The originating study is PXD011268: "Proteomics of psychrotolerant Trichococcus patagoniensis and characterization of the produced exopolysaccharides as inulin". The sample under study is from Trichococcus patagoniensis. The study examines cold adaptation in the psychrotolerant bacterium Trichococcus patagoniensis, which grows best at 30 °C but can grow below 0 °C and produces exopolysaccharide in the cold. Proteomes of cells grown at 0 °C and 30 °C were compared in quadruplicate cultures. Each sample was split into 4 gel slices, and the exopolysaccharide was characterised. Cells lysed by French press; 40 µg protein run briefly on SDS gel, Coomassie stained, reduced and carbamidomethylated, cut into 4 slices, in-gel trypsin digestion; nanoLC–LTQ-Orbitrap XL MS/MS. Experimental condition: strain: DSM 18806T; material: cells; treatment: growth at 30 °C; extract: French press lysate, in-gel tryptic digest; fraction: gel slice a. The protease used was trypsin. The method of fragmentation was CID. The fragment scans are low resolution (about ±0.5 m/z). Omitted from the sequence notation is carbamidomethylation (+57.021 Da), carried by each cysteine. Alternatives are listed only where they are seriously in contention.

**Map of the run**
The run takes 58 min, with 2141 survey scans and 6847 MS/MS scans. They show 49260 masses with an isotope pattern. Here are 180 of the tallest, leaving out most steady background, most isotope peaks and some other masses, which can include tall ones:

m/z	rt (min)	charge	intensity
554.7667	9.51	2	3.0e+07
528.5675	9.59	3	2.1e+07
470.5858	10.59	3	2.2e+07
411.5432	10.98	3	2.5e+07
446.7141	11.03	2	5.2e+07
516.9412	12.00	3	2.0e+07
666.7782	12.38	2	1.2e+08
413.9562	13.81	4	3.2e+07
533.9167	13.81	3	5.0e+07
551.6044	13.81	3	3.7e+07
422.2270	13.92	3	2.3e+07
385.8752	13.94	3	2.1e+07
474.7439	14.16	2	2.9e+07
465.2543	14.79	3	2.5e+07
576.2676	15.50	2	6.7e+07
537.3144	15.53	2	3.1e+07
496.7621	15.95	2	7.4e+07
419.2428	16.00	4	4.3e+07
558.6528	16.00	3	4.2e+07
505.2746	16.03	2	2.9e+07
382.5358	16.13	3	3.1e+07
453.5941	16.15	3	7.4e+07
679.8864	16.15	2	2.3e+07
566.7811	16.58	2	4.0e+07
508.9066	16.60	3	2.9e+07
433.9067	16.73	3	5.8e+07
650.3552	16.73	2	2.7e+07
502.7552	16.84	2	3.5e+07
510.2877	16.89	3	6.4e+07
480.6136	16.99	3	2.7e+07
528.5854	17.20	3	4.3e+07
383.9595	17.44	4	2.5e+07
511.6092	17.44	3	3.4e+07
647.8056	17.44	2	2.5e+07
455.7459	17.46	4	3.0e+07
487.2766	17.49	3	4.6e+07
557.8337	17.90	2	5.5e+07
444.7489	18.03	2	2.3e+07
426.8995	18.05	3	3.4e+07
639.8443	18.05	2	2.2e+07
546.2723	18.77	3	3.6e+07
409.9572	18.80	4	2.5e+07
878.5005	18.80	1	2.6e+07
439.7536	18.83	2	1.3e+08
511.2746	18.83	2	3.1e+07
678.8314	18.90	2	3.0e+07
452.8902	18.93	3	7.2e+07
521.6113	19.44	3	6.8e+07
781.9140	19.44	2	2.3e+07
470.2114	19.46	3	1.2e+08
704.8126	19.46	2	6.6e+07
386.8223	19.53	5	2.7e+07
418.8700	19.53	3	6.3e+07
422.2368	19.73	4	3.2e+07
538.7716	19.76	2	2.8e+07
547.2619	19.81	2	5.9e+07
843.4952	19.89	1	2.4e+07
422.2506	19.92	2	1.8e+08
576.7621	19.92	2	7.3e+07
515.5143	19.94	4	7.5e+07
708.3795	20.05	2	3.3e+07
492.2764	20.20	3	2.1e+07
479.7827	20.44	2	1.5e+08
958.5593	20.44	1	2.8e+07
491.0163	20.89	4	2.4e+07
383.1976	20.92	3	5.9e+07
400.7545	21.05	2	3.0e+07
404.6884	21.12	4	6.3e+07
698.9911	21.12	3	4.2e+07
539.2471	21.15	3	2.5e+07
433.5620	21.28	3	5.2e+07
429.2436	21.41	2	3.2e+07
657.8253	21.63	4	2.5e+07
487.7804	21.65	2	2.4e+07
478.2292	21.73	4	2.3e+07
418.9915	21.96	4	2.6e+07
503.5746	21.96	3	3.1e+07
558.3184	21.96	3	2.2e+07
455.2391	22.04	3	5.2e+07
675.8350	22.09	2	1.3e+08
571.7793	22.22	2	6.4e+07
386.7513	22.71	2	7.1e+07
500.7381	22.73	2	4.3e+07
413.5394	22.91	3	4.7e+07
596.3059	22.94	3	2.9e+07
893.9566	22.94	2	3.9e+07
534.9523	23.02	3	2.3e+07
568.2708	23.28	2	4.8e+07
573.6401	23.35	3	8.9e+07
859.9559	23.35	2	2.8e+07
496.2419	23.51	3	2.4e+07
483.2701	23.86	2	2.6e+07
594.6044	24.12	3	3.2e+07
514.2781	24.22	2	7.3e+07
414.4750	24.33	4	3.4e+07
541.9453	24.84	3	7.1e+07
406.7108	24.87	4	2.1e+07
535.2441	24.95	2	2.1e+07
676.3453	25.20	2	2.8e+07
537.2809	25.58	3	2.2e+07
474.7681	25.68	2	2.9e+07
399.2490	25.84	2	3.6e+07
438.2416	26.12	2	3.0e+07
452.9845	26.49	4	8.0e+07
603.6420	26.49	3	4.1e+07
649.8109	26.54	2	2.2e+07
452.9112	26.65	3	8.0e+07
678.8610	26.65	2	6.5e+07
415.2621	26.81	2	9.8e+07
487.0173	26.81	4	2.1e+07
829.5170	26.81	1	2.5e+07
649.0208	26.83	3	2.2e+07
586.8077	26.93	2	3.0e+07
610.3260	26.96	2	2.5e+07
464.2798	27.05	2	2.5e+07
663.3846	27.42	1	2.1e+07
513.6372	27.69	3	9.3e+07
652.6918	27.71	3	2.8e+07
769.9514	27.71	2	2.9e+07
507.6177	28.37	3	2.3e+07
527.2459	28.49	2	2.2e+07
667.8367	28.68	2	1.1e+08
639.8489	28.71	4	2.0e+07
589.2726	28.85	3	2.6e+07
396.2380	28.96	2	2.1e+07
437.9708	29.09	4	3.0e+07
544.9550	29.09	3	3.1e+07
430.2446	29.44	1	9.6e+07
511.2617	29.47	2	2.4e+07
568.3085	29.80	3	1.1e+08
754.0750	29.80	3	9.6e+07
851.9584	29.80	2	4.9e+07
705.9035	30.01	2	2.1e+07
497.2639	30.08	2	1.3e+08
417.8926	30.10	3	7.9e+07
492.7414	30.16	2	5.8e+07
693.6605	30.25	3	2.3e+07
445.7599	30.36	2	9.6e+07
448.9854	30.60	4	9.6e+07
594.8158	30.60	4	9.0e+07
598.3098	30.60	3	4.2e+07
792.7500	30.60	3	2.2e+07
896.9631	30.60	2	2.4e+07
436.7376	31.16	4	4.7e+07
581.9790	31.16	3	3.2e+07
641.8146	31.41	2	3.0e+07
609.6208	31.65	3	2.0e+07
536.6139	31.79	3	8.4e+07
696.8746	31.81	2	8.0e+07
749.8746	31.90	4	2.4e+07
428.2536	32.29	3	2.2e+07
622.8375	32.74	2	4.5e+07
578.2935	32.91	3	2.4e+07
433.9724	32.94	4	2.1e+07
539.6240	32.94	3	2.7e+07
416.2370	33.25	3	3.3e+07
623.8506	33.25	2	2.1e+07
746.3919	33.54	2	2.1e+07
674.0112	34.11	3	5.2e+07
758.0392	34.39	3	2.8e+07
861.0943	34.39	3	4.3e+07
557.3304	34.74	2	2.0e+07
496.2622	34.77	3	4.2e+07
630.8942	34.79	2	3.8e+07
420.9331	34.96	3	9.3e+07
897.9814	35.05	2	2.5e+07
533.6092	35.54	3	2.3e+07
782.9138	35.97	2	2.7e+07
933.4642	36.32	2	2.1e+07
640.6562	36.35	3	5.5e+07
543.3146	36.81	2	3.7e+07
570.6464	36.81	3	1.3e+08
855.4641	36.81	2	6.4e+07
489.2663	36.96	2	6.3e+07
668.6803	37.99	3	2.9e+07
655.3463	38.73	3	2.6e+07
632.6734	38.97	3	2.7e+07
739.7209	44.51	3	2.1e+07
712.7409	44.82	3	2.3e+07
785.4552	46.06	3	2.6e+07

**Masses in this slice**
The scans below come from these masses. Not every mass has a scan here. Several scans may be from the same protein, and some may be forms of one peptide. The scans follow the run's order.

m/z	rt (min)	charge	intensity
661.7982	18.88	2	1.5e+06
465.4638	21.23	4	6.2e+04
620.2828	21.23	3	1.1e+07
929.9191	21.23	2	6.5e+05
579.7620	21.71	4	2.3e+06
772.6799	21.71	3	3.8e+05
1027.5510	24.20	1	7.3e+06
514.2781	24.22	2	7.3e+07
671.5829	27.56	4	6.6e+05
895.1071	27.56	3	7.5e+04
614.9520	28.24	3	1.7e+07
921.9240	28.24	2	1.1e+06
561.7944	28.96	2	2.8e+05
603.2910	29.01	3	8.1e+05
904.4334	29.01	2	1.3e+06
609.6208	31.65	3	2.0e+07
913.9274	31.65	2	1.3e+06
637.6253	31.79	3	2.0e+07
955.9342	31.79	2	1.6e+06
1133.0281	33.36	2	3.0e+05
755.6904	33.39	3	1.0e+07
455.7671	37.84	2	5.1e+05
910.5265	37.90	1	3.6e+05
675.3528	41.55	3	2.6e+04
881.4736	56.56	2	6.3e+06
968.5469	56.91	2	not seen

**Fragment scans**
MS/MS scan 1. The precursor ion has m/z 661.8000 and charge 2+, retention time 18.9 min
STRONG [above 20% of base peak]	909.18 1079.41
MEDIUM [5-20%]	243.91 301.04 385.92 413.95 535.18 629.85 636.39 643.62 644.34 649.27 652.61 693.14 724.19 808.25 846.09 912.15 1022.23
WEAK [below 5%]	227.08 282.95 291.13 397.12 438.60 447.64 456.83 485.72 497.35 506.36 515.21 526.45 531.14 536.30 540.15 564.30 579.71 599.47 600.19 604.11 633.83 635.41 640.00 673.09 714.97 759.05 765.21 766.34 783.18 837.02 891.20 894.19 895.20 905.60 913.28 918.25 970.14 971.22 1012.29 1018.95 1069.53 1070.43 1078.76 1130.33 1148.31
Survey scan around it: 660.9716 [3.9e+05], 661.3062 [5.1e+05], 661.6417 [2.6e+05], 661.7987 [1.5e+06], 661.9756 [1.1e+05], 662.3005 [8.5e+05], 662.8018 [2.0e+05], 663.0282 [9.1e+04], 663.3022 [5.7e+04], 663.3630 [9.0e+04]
Leading candidate: DQGITDEM[Oxidation]LER
Reliability: 99%
Source protein: Aldehyde-alcohol dehydrogenase (C8U37_1337, A0A2T5I843)
Explained peaks:
m/z 243.91: b(2)
m/z 301.04: b(3)
m/z 385.92: a(4)
m/z 413.95: b(4)
m/z 515.21: b(5)
m/z 564.30: y(4)
m/z 652.61: precursor-18(2+)
m/z 693.14: y(5)
m/z 808.25: y(6)
m/z 909.18: y(7)
m/z 1022.23: y(8)
m/z 1079.41: y(9)
m/z 1148.31: b(10)

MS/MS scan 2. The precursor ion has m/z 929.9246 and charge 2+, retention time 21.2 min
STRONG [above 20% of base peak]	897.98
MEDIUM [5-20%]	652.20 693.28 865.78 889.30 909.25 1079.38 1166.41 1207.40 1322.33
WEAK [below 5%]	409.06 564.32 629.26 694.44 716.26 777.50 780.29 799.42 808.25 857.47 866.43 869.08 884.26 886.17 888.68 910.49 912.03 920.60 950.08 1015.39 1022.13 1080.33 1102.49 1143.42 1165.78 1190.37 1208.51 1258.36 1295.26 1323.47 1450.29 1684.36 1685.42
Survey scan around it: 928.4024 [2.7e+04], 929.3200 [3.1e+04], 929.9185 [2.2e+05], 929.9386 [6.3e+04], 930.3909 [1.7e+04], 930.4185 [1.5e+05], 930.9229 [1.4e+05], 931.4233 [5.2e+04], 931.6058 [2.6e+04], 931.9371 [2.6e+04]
Against scan 1, the neutral mass is about 536.25 Da heavier. The peaks in common include scan 1's y(4), y(5), y(6), y(7) and y(9). Shifted by that mass: scan 1's b(2) to 780.29 (b(6) here), b(10) to 1684.36 (b(14) here).
Leading candidate: M[Oxidation]NFKDQGITDEM[Oxidation]LER
Reliability: 99%
Source protein: Aldehyde-alcohol dehydrogenase (C8U37_1337, A0A2T5I843)
Explained peaks:
m/z 409.06: b(3)
m/z 564.32: y(4)
m/z 652.20: b(5)
m/z 693.28: y(5)
m/z 694.44: y(5)+i
m/z 780.29: b(6)
m/z 799.42: y(13)(2+)
m/z 808.25: y(6)
m/z 909.25: y(7)
m/z 1079.38: y(9)
m/z 1080.33: y(9)+i
m/z 1166.41: b(10)
m/z 1190.37: y(10)-17
m/z 1207.40: y(10)
m/z 1208.51: y(10)+i
m/z 1322.33: y(11)
m/z 1323.47: y(11)+i
m/z 1684.36: b(14)
m/z 1685.42: b(14)+i

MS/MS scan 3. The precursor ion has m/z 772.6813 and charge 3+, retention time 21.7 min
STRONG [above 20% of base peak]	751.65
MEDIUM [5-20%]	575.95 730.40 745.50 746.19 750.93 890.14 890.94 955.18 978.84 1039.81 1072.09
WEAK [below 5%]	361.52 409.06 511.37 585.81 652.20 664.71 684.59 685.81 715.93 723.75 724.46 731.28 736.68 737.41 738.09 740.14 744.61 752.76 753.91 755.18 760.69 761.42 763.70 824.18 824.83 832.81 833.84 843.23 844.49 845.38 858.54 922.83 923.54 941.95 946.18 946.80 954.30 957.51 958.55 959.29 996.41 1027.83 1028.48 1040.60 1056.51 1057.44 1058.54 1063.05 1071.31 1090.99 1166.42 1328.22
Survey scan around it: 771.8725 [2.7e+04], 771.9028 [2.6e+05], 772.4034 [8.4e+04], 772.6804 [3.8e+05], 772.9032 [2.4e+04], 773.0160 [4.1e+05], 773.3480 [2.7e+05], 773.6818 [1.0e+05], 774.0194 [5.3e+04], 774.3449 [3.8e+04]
Compared with scan 2, the neutral mass is about 457.19 Da heavier. Shared peaks include that scan's b(3) and b(5). Shifted by that mass, divided by the ion's charge: scan 2's y(13)(2+) to 1027.83 (y(17)(2+) here).
Leading candidate: M[Oxidation]NFKDQGITDEM[Oxidation]LERDADR
Reliability: 99%
Source protein: Aldehyde-alcohol dehydrogenase (C8U37_1337, A0A2T5I843)
Explained peaks:
m/z 409.06: b(3)
m/z 575.95: y(9)(2+)
m/z 652.20: b(5)
m/z 685.81: y(17)(3+)
m/z 832.81: y(14)(2+)
m/z 954.30: y(16)(2+)
m/z 1027.83: y(17)(2+)

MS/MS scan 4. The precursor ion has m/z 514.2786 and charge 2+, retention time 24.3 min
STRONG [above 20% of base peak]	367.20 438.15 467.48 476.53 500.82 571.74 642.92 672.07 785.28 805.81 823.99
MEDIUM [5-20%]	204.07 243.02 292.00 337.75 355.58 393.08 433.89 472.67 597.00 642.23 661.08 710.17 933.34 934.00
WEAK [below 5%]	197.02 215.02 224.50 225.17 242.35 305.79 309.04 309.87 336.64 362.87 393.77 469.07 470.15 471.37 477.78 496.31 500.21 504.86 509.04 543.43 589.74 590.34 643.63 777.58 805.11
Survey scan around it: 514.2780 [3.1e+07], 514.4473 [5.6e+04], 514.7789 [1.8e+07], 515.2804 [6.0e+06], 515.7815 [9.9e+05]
Leading candidate: EIIYAAYKG
Reliability: 99%
Source protein: Aldehyde-alcohol dehydrogenase (C8U37_1337, A0A2T5I843)
Explained peaks:
m/z 204.07: y(2)
m/z 215.02: a(2)
m/z 243.02: b(2)
m/z 336.64: y(6)(2+)
m/z 367.20: y(3)
m/z 393.08: y(7)(2+)
m/z 438.15: y(4)
m/z 509.04: y(5)
m/z 590.34: b(5)
m/z 661.08: b(6)
m/z 672.07: y(6)
m/z 785.28: y(7)

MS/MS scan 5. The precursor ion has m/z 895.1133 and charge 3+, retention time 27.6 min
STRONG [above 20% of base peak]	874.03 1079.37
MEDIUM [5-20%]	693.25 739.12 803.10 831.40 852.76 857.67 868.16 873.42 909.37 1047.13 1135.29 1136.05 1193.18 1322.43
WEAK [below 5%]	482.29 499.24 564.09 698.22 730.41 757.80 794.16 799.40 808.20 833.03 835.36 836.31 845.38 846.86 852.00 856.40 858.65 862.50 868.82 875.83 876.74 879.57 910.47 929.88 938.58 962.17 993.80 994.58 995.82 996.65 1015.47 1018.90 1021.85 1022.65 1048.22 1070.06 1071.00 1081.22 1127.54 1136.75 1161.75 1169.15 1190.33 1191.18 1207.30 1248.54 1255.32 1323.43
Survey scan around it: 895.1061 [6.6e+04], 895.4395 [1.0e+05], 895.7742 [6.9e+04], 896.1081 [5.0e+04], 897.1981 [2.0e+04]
Against scan 2, the neutral mass is about 824.48 Da heavier. The peaks in common include that scan's y(5), y(6), y(7), y(9), y(10), y(11) and y(13)(2+).
Leading candidate: LGQDIGIKM[Oxidation]NFKDQGITDEM[Oxidation]LER
Reliability: 99%
Source protein: Aldehyde-alcohol dehydrogenase (C8U37_1337, A0A2T5I843)
Explained peaks:
m/z 693.25: y(5)
m/z 799.40: y(13)(2+)
m/z 808.20: y(6)
m/z 831.40: b(15)(2+)
m/z 909.37: y(7)
m/z 910.47: y(7)+i
m/z 938.58: b(17)(2+)
m/z 993.80: y(16)(2+)
m/z 995.82: b(18)(2+)
m/z 1079.37: y(9)
m/z 1193.18: y(20)(2+)
m/z 1207.30: y(10)
m/z 1322.43: y(11)
m/z 1323.43: y(11)+i

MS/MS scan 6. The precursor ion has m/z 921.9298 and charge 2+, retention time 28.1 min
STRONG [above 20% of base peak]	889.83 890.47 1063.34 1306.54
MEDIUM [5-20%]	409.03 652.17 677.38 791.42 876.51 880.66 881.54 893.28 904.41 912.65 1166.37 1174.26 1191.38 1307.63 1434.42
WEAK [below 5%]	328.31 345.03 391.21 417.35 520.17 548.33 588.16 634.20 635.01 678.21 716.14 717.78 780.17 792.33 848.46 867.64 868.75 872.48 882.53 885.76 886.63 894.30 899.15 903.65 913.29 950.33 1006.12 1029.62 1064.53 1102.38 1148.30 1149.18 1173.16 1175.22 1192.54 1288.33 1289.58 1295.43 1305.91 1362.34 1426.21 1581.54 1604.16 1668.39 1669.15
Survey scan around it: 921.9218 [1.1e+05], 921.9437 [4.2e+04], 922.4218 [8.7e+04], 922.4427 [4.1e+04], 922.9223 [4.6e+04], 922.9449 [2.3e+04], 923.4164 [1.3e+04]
Against scan 2, the neutral mass is about 15.99 Da lighter. The peaks in common include that scan's b(3), b(5), b(6) and b(10). Moved by the same mass: that scan's y(4) to 548.33, y(5) to 677.38, y(7) to 893.28, y(9) to 1063.34, y(10) to 1191.38.
Leading candidate: M[Oxidation]NFKDQGITDEMLER
Reliability: 99%
Source protein: Aldehyde-alcohol dehydrogenase (C8U37_1337, A0A2T5I843)
Explained peaks:
m/z 391.21: b(3)-18
m/z 409.03: b(3)
m/z 417.35: y(3)
m/z 520.17: b(4)-17
m/z 548.33: y(4)
m/z 634.20: b(5)-18
m/z 652.17: b(5)
m/z 677.38: y(5)
m/z 678.21: y(5)+i
m/z 717.78: y(12)(2+)
m/z 780.17: b(6)
m/z 791.42: y(13)(2+)
m/z 893.28: y(7)
m/z 894.30: y(7)+i
m/z 950.33: b(8)
m/z 1063.34: y(9)
m/z 1064.53: y(9)+i
m/z 1148.30: b(10)-18
m/z 1149.18: b(10)-18+i
m/z 1166.37: b(10)
m/z 1174.26: y(10)-17
m/z 1175.22: y(10)-17+i
m/z 1191.38: y(10)
m/z 1192.54: y(10)+i
m/z 1295.43: b(11)
m/z 1306.54: y(11)
m/z 1307.63: y(11)+i
m/z 1434.42: y(12)
m/z 1581.54: y(13)

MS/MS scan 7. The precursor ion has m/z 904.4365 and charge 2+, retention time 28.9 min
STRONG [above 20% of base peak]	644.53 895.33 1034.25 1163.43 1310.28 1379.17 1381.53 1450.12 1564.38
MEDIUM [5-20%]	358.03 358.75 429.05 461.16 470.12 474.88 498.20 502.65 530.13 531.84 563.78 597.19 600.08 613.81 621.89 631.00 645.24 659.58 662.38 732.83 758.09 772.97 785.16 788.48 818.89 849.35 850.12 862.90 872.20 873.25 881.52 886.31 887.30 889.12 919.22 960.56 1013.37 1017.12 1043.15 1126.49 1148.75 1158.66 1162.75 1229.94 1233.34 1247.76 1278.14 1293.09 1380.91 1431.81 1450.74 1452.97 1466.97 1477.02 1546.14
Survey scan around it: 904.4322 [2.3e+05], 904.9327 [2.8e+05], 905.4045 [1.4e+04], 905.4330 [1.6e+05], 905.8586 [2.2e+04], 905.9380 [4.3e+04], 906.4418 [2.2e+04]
Leading candidate: LAELAFEDQCTTANPK
Reliability: 99%
Source protein: Aldehyde-alcohol dehydrogenase (C8U37_1337, A0A2T5I843)
Explained peaks:
m/z 358.03: y(3)
m/z 429.05: y(4)
m/z 470.12: a(5)
m/z 498.20: b(5)
m/z 530.13: y(5)
m/z 631.00: y(6)
m/z 645.24: b(6)
m/z 889.12: b(8)
m/z 895.33: precursor-18(2+)
m/z 919.22: y(8)
m/z 1017.12: b(9) or y(9)-17
m/z 1034.25: y(9)
m/z 1163.43: y(10)
m/z 1310.28: y(11)
m/z 1381.53: y(12)
m/z 1564.38: b(14)

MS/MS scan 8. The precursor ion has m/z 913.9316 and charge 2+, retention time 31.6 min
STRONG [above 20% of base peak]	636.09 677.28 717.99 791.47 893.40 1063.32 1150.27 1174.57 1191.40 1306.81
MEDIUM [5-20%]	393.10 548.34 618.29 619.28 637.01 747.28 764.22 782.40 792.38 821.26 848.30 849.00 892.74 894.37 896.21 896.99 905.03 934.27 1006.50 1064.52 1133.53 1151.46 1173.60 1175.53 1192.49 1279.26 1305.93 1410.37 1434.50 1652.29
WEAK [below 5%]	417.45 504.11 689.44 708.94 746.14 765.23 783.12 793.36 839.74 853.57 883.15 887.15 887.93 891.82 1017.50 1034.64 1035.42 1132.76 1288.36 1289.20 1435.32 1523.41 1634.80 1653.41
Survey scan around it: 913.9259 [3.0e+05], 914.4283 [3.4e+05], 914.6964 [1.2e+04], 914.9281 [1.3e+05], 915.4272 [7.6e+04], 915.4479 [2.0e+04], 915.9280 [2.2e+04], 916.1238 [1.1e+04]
Against scan 6, this peptide measures about 16.00 Da lighter. Recurring here: that scan's y(5), y(7), y(9), y(10), y(11), y(12), y(12)(2+) and y(13)(2+). Shifted by that mass: scan 6's b(3) to 393.10, b(5) to 636.09, b(6) to 764.22, b(8) to 934.27, b(10) to 1150.27.
Leading candidate: MNFKDQGITDEMLER
Reliability: 99%
Source protein: Aldehyde-alcohol dehydrogenase (C8U37_1337, A0A2T5I843)
Explained peaks:
m/z 393.10: b(3)
m/z 504.11: b(4)-17
m/z 548.34: y(4)
m/z 618.29: b(5)-18
m/z 636.09: b(5)
m/z 637.01: b(5)+i
m/z 677.28: y(5)
m/z 717.99: y(12)(2+)
m/z 746.14: b(6)-18
m/z 747.28: b(6)-17
m/z 764.22: b(6)
m/z 765.23: b(6)+i
m/z 791.47: y(13)(2+)
m/z 821.26: b(7)
m/z 848.30: y(14)(2+)
m/z 893.40: y(7)
m/z 894.37: y(7)+i
m/z 905.03: precursor-18(2+)
m/z 934.27: b(8)
m/z 1006.50: y(8)
m/z 1017.50: b(9)-18
m/z 1035.42: b(9)
m/z 1063.32: y(9)
m/z 1133.53: b(10)-17
m/z 1150.27: b(10)
m/z 1151.46: b(10)+i
m/z 1191.40: y(10)
m/z 1192.49: y(10)+i
m/z 1279.26: b(11)
m/z 1288.36: y(11)-18
m/z 1306.81: y(11)
m/z 1410.37: b(12)
m/z 1434.50: y(12)
m/z 1435.32: y(12)+i
m/z 1523.41: b(13)

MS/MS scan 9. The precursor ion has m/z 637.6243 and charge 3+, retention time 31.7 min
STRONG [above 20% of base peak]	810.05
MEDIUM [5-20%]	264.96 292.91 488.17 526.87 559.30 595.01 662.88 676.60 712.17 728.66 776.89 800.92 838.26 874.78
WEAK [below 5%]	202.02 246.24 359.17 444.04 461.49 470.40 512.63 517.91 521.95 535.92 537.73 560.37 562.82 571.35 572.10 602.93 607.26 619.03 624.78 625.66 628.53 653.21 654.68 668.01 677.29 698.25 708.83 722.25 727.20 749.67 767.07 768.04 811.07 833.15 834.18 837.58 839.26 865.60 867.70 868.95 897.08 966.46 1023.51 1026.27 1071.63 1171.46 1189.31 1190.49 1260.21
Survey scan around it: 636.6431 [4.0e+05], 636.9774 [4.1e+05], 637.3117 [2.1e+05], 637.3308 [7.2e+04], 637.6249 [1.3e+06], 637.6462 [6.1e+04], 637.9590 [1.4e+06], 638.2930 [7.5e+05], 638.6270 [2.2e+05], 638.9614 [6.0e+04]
Leading candidate: YEYFRADEDYAEIAR
Reliability: 99%
Source protein: Aldehyde-alcohol dehydrogenase (C8U37_1337, A0A2T5I843)
Explained peaks:
m/z 264.96: a(2)
m/z 292.91: b(2)
m/z 359.17: y(3)
m/z 488.17: y(4)
m/z 559.30: y(5)
m/z 560.37: y(5)+i
m/z 654.68: y(11)(2+)
m/z 676.60: b(10)(2+)
m/z 712.17: b(11)(2+)
m/z 722.25: y(6)
m/z 728.66: y(12)(2+)
m/z 776.89: b(12)(2+)
m/z 810.05: y(13)(2+)
m/z 966.46: y(8)
m/z 1189.31: b(9)
m/z 1190.49: b(9)+i

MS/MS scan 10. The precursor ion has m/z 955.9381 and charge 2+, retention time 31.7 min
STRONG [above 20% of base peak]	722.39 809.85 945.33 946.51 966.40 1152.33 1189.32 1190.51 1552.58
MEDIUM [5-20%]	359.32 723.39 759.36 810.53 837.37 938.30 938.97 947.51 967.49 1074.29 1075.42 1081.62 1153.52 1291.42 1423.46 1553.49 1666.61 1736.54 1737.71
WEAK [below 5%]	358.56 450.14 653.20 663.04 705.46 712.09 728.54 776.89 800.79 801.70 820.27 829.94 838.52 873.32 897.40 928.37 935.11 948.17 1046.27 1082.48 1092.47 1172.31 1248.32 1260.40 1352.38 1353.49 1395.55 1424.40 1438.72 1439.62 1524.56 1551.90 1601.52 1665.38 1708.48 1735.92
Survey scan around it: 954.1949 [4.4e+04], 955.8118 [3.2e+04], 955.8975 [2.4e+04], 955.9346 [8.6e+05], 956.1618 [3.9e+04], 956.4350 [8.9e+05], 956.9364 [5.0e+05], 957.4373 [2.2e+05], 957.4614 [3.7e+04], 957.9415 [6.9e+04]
Same neutral mass as scan 9, in a different charge state and at about the same time. The peaks in common include that scan's b(9), y(3), y(6), y(8), y(12)(2+) and y(13)(2+).
Leading candidate: YEYFRADEDYAEIAR
Reliability: 99%
Source protein: Aldehyde-alcohol dehydrogenase (C8U37_1337, A0A2T5I843)
Explained peaks:
m/z 359.32: y(3)
m/z 722.39: y(6)
m/z 723.39: y(6)+i
m/z 728.54: y(12)(2+)
m/z 759.36: b(5)
m/z 809.85: y(13)(2+)
m/z 820.27: y(7)-17
m/z 837.37: y(7)
m/z 838.52: y(7)+i
m/z 928.37: b(7)-17
m/z 945.33: b(7)
m/z 946.51: b(7)+i
m/z 966.40: y(8)
m/z 967.49: y(8)+i
m/z 1074.29: b(8)
m/z 1075.42: b(8)+i
m/z 1081.62: y(9)
m/z 1082.48: y(9)+i
m/z 1152.33: y(10)
m/z 1153.52: y(10)+i
m/z 1172.31: b(9)-17
m/z 1189.32: b(9)
m/z 1190.51: b(9)+i
m/z 1352.38: b(10)
m/z 1353.49: b(10)+i
m/z 1395.55: a(11)
m/z 1423.46: b(11)
m/z 1424.40: b(11)+i
m/z 1438.72: y(12)-17
m/z 1439.62: y(12)-17+i
m/z 1524.56: a(12)
m/z 1552.58: b(12)
m/z 1553.49: b(12)+i
m/z 1736.54: b(14)
m/z 1737.71: b(14)+i

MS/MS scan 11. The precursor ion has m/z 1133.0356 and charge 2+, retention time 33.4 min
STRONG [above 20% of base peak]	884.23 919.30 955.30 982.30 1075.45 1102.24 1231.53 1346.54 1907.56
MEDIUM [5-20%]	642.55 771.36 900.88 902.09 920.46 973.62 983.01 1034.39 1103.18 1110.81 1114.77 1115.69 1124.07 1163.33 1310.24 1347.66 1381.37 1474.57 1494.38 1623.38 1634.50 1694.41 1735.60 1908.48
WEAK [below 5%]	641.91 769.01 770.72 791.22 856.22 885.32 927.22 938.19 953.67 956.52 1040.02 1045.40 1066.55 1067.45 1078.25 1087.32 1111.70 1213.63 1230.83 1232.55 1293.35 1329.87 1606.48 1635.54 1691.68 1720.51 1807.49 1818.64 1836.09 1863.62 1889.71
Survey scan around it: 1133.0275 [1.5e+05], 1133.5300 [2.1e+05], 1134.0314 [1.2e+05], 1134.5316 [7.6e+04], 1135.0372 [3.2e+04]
Against scan 7, the neutral mass is about 457.20 Da heavier. Shared peaks include scan 7's y(8), y(9), y(10), y(11) and y(12). Shifted by that mass: that scan's b(5) to 955.30 (b(9) here), b(6) to 1102.24 (b(10) here), b(8) to 1346.54 (b(12) here).
Leading candidate: DADRLAELAFEDQCTTANPK
Reliability: 99%
Source protein: Aldehyde-alcohol dehydrogenase (C8U37_1337, A0A2T5I843)
Explained peaks:
m/z 771.36: b(7)
m/z 791.22: y(7)
m/z 856.22: a(8)
m/z 884.23: b(8)
m/z 885.32: b(8)+i
m/z 902.09: y(8)-17
m/z 919.30: y(8)
m/z 920.46: y(8)+i
m/z 927.22: a(9)
m/z 938.19: b(9)-17
m/z 955.30: b(9)
m/z 982.30: y(17)(2+)
m/z 1034.39: y(9)
m/z 1040.02: y(18)(2+)
m/z 1075.45: y(19)(2+)
m/z 1102.24: b(10)
m/z 1103.18: b(10)+i
m/z 1124.07: precursor-18(2+)
m/z 1163.33: y(10)
m/z 1231.53: b(11)
m/z 1232.55: b(11)+i
m/z 1293.35: y(11)-17
m/z 1310.24: y(11)
m/z 1346.54: b(12)
m/z 1347.66: b(12)+i
m/z 1381.37: y(12)
m/z 1474.57: b(13)
m/z 1494.38: y(13)
m/z 1634.50: b(14)
m/z 1635.54: b(14)+i
m/z 1694.41: y(15)
m/z 1735.60: b(15)
m/z 1818.64: b(16)-18
m/z 1889.71: b(17)-18
m/z 1907.56: b(17)
m/z 1908.48: b(17)+i

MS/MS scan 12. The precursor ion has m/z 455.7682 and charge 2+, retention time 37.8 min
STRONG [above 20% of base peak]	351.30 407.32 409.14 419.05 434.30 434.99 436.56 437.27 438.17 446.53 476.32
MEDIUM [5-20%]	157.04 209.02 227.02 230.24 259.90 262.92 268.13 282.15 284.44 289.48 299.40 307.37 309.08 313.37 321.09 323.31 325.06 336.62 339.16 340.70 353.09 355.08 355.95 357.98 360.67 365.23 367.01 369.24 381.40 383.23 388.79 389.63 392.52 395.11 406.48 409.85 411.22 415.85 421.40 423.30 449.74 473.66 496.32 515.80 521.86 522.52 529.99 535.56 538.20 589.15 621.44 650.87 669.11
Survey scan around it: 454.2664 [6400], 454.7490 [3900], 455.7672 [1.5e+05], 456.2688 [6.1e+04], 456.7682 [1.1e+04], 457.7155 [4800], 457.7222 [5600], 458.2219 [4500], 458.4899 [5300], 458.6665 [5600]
Leading candidate: [Gln->pyro-Glu]-QPLISELK
Reliability: 90%
Source protein: Aldehyde-alcohol dehydrogenase (C8U37_1337, A0A2T5I843)
Explained peaks:
m/z 259.90: y(2)
m/z 388.79: y(3)
m/z 434.99: b(4)
m/z 446.53: precursor-18(2+)
m/z 476.32: y(4)
m/z 521.86: b(5)
m/z 589.15: y(5)

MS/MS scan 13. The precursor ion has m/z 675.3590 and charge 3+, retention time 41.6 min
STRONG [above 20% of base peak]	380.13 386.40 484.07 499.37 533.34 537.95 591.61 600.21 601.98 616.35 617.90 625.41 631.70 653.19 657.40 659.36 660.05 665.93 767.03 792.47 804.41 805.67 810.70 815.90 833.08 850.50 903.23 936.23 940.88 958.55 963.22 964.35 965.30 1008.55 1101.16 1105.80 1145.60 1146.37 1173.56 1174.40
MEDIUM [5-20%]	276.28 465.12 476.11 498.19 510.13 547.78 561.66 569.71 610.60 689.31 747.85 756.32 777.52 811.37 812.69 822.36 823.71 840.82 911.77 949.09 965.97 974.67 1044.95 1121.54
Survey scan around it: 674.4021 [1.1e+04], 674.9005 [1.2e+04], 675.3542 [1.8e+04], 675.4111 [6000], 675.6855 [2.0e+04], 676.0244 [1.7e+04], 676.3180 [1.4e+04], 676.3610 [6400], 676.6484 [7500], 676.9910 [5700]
Leading candidate: YGKNGNIGFGLVENALTEK
Reliability: 90%
Source protein: Adenine deaminase (ade, A0A2T5IIJ1)
Explained peaks:
m/z 276.28: y(2)
m/z 476.11: b(9)(2+)
m/z 616.35: b(6)-18
m/z 804.41: y(7) or b(8)
m/z 1008.55: b(10)
m/z 1121.54: b(11)

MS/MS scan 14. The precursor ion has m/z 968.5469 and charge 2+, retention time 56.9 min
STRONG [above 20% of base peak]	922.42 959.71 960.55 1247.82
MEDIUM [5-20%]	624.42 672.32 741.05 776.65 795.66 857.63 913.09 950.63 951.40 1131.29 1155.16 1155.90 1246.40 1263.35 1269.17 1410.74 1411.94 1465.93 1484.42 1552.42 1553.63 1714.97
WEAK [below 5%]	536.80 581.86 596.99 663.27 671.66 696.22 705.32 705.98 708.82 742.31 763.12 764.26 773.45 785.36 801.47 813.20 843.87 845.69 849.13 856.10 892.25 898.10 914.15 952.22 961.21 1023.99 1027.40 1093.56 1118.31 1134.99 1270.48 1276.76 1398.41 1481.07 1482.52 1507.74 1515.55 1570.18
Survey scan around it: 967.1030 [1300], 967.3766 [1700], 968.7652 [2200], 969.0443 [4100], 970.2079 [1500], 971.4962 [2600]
Leading candidate: QPLISELKEIIYAAYKG
Reliability: 99%
Source protein: Aldehyde-alcohol dehydrogenase (C8U37_1337, A0A2T5I843)
Explained peaks:
m/z 672.32: y(6)
m/z 741.05: b(13)-18(2+)
m/z 776.65: b(14)-18(2+)
m/z 785.36: y(7)
m/z 856.10: y(15)(2+)
m/z 959.71: precursor-18(2+)
m/z 1027.40: y(9)
m/z 1155.90: y(10)
m/z 1247.82: b(11)-17
m/z 1410.74: b(12)-17
m/z 1714.97: b(15)-18

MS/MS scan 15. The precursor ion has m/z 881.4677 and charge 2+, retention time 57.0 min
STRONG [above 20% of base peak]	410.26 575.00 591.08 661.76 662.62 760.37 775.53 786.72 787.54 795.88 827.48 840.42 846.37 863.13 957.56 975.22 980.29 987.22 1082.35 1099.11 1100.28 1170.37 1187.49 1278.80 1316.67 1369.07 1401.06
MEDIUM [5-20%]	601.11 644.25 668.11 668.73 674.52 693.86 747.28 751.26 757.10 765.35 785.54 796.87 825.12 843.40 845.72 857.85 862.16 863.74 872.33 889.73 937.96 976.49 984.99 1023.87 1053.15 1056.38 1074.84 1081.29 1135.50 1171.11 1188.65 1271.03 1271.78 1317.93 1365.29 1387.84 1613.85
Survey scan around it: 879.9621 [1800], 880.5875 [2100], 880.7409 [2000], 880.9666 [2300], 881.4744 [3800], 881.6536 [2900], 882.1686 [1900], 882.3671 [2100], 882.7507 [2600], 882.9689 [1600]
Leading candidate: GN[Deamidated]TTAELVEALATEITK
Reliability: 65%
Lower-ranked matches: GNTTAELVEALATEITK via the M+1 peak - 25%; anything else - 10%
Deamidation and a 13C precursor both add about 1 Da.
Source protein: Aldehyde-alcohol dehydrogenase (C8U37_1337, A0A2T5I843)
Explained peaks, assuming the first:
m/z 575.00: b(6)
m/z 591.08: y(5)
m/z 644.25: y(6)-18
m/z 775.53: y(7)
m/z 795.88: y(15)(2+)
m/z 846.37: y(8)
m/z 872.33: precursor-18(2+)
m/z 975.22: y(9)
m/z 987.22: b(10)
m/z 1056.38: y(10)-18
m/z 1082.35: b(11)-18
m/z 1187.49: y(11)
m/z 1188.65: y(11)+i
m/z 1316.67: y(12)

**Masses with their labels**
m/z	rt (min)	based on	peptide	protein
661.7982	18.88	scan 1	DQGITDEM[Oxidation]LER	Aldehyde-alcohol dehydrogenase (A0A2T5I843)
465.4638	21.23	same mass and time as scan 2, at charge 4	M[Oxidation]NFKDQGITDEM[Oxidation]LER	Aldehyde-alcohol dehydrogenase (A0A2T5I843)
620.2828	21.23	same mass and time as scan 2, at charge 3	M[Oxidation]NFKDQGITDEM[Oxidation]LER	Aldehyde-alcohol dehydrogenase (A0A2T5I843)
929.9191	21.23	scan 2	M[Oxidation]NFKDQGITDEM[Oxidation]LER	Aldehyde-alcohol dehydrogenase (A0A2T5I843)
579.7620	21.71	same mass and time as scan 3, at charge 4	M[Oxidation]NFKDQGITDEM[Oxidation]LERDADR	Aldehyde-alcohol dehydrogenase (A0A2T5I843)
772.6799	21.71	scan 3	M[Oxidation]NFKDQGITDEM[Oxidation]LERDADR	Aldehyde-alcohol dehydrogenase (A0A2T5I843)
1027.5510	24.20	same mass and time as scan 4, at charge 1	EIIYAAYKG	Aldehyde-alcohol dehydrogenase (A0A2T5I843)
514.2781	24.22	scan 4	EIIYAAYKG	Aldehyde-alcohol dehydrogenase (A0A2T5I843)
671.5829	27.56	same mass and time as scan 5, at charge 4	LGQDIGIKM[Oxidation]NFKDQGITDEM[Oxidation]LER	Aldehyde-alcohol dehydrogenase (A0A2T5I843)
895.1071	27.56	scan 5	LGQDIGIKM[Oxidation]NFKDQGITDEM[Oxidation]LER	Aldehyde-alcohol dehydrogenase (A0A2T5I843)
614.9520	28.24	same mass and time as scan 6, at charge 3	M[Oxidation]NFKDQGITDEMLER	Aldehyde-alcohol dehydrogenase (A0A2T5I843)
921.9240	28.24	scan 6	M[Oxidation]NFKDQGITDEMLER	Aldehyde-alcohol dehydrogenase (A0A2T5I843)
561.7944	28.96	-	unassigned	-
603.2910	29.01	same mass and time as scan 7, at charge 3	LAELAFEDQCTTANPK	Aldehyde-alcohol dehydrogenase (A0A2T5I843)
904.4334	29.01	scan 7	LAELAFEDQCTTANPK	Aldehyde-alcohol dehydrogenase (A0A2T5I843)
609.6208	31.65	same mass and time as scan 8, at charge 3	MNFKDQGITDEMLER	Aldehyde-alcohol dehydrogenase (A0A2T5I843)
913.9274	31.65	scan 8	MNFKDQGITDEMLER	Aldehyde-alcohol dehydrogenase (A0A2T5I843)
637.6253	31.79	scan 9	YEYFRADEDYAEIAR	Aldehyde-alcohol dehydrogenase (A0A2T5I843)
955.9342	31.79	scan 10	YEYFRADEDYAEIAR	Aldehyde-alcohol dehydrogenase (A0A2T5I843)
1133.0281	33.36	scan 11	DADRLAELAFEDQCTTANPK	Aldehyde-alcohol dehydrogenase (A0A2T5I843)
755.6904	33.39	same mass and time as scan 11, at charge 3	DADRLAELAFEDQCTTANPK	Aldehyde-alcohol dehydrogenase (A0A2T5I843)
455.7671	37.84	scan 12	[Gln->pyro-Glu]-QPLISELK	Aldehyde-alcohol dehydrogenase (A0A2T5I843)
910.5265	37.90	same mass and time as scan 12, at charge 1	[Gln->pyro-Glu]-QPLISELK	Aldehyde-alcohol dehydrogenase (A0A2T5I843)
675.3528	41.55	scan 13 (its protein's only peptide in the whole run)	YGKNGNIGFGLVENALTEK	ade (rests on one peptide)
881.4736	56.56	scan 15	GN[Deamidated]TTAELVEALATEITK (uncertain)	Aldehyde-alcohol dehydrogenase (A0A2T5I843)
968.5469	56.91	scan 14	QPLISELKEIIYAAYKG	Aldehyde-alcohol dehydrogenase (A0A2T5I843)

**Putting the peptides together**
- Scans 1, 2, 3, 4, 5, 6, 7, 8, 9, 10, 11, 12, 14 and 15: 11 peptides of Aldehyde-alcohol dehydrogenase (C8U37_1337, A0A2T5I843). These scans cover residues 771-785 and 791-867 of its 867 residues.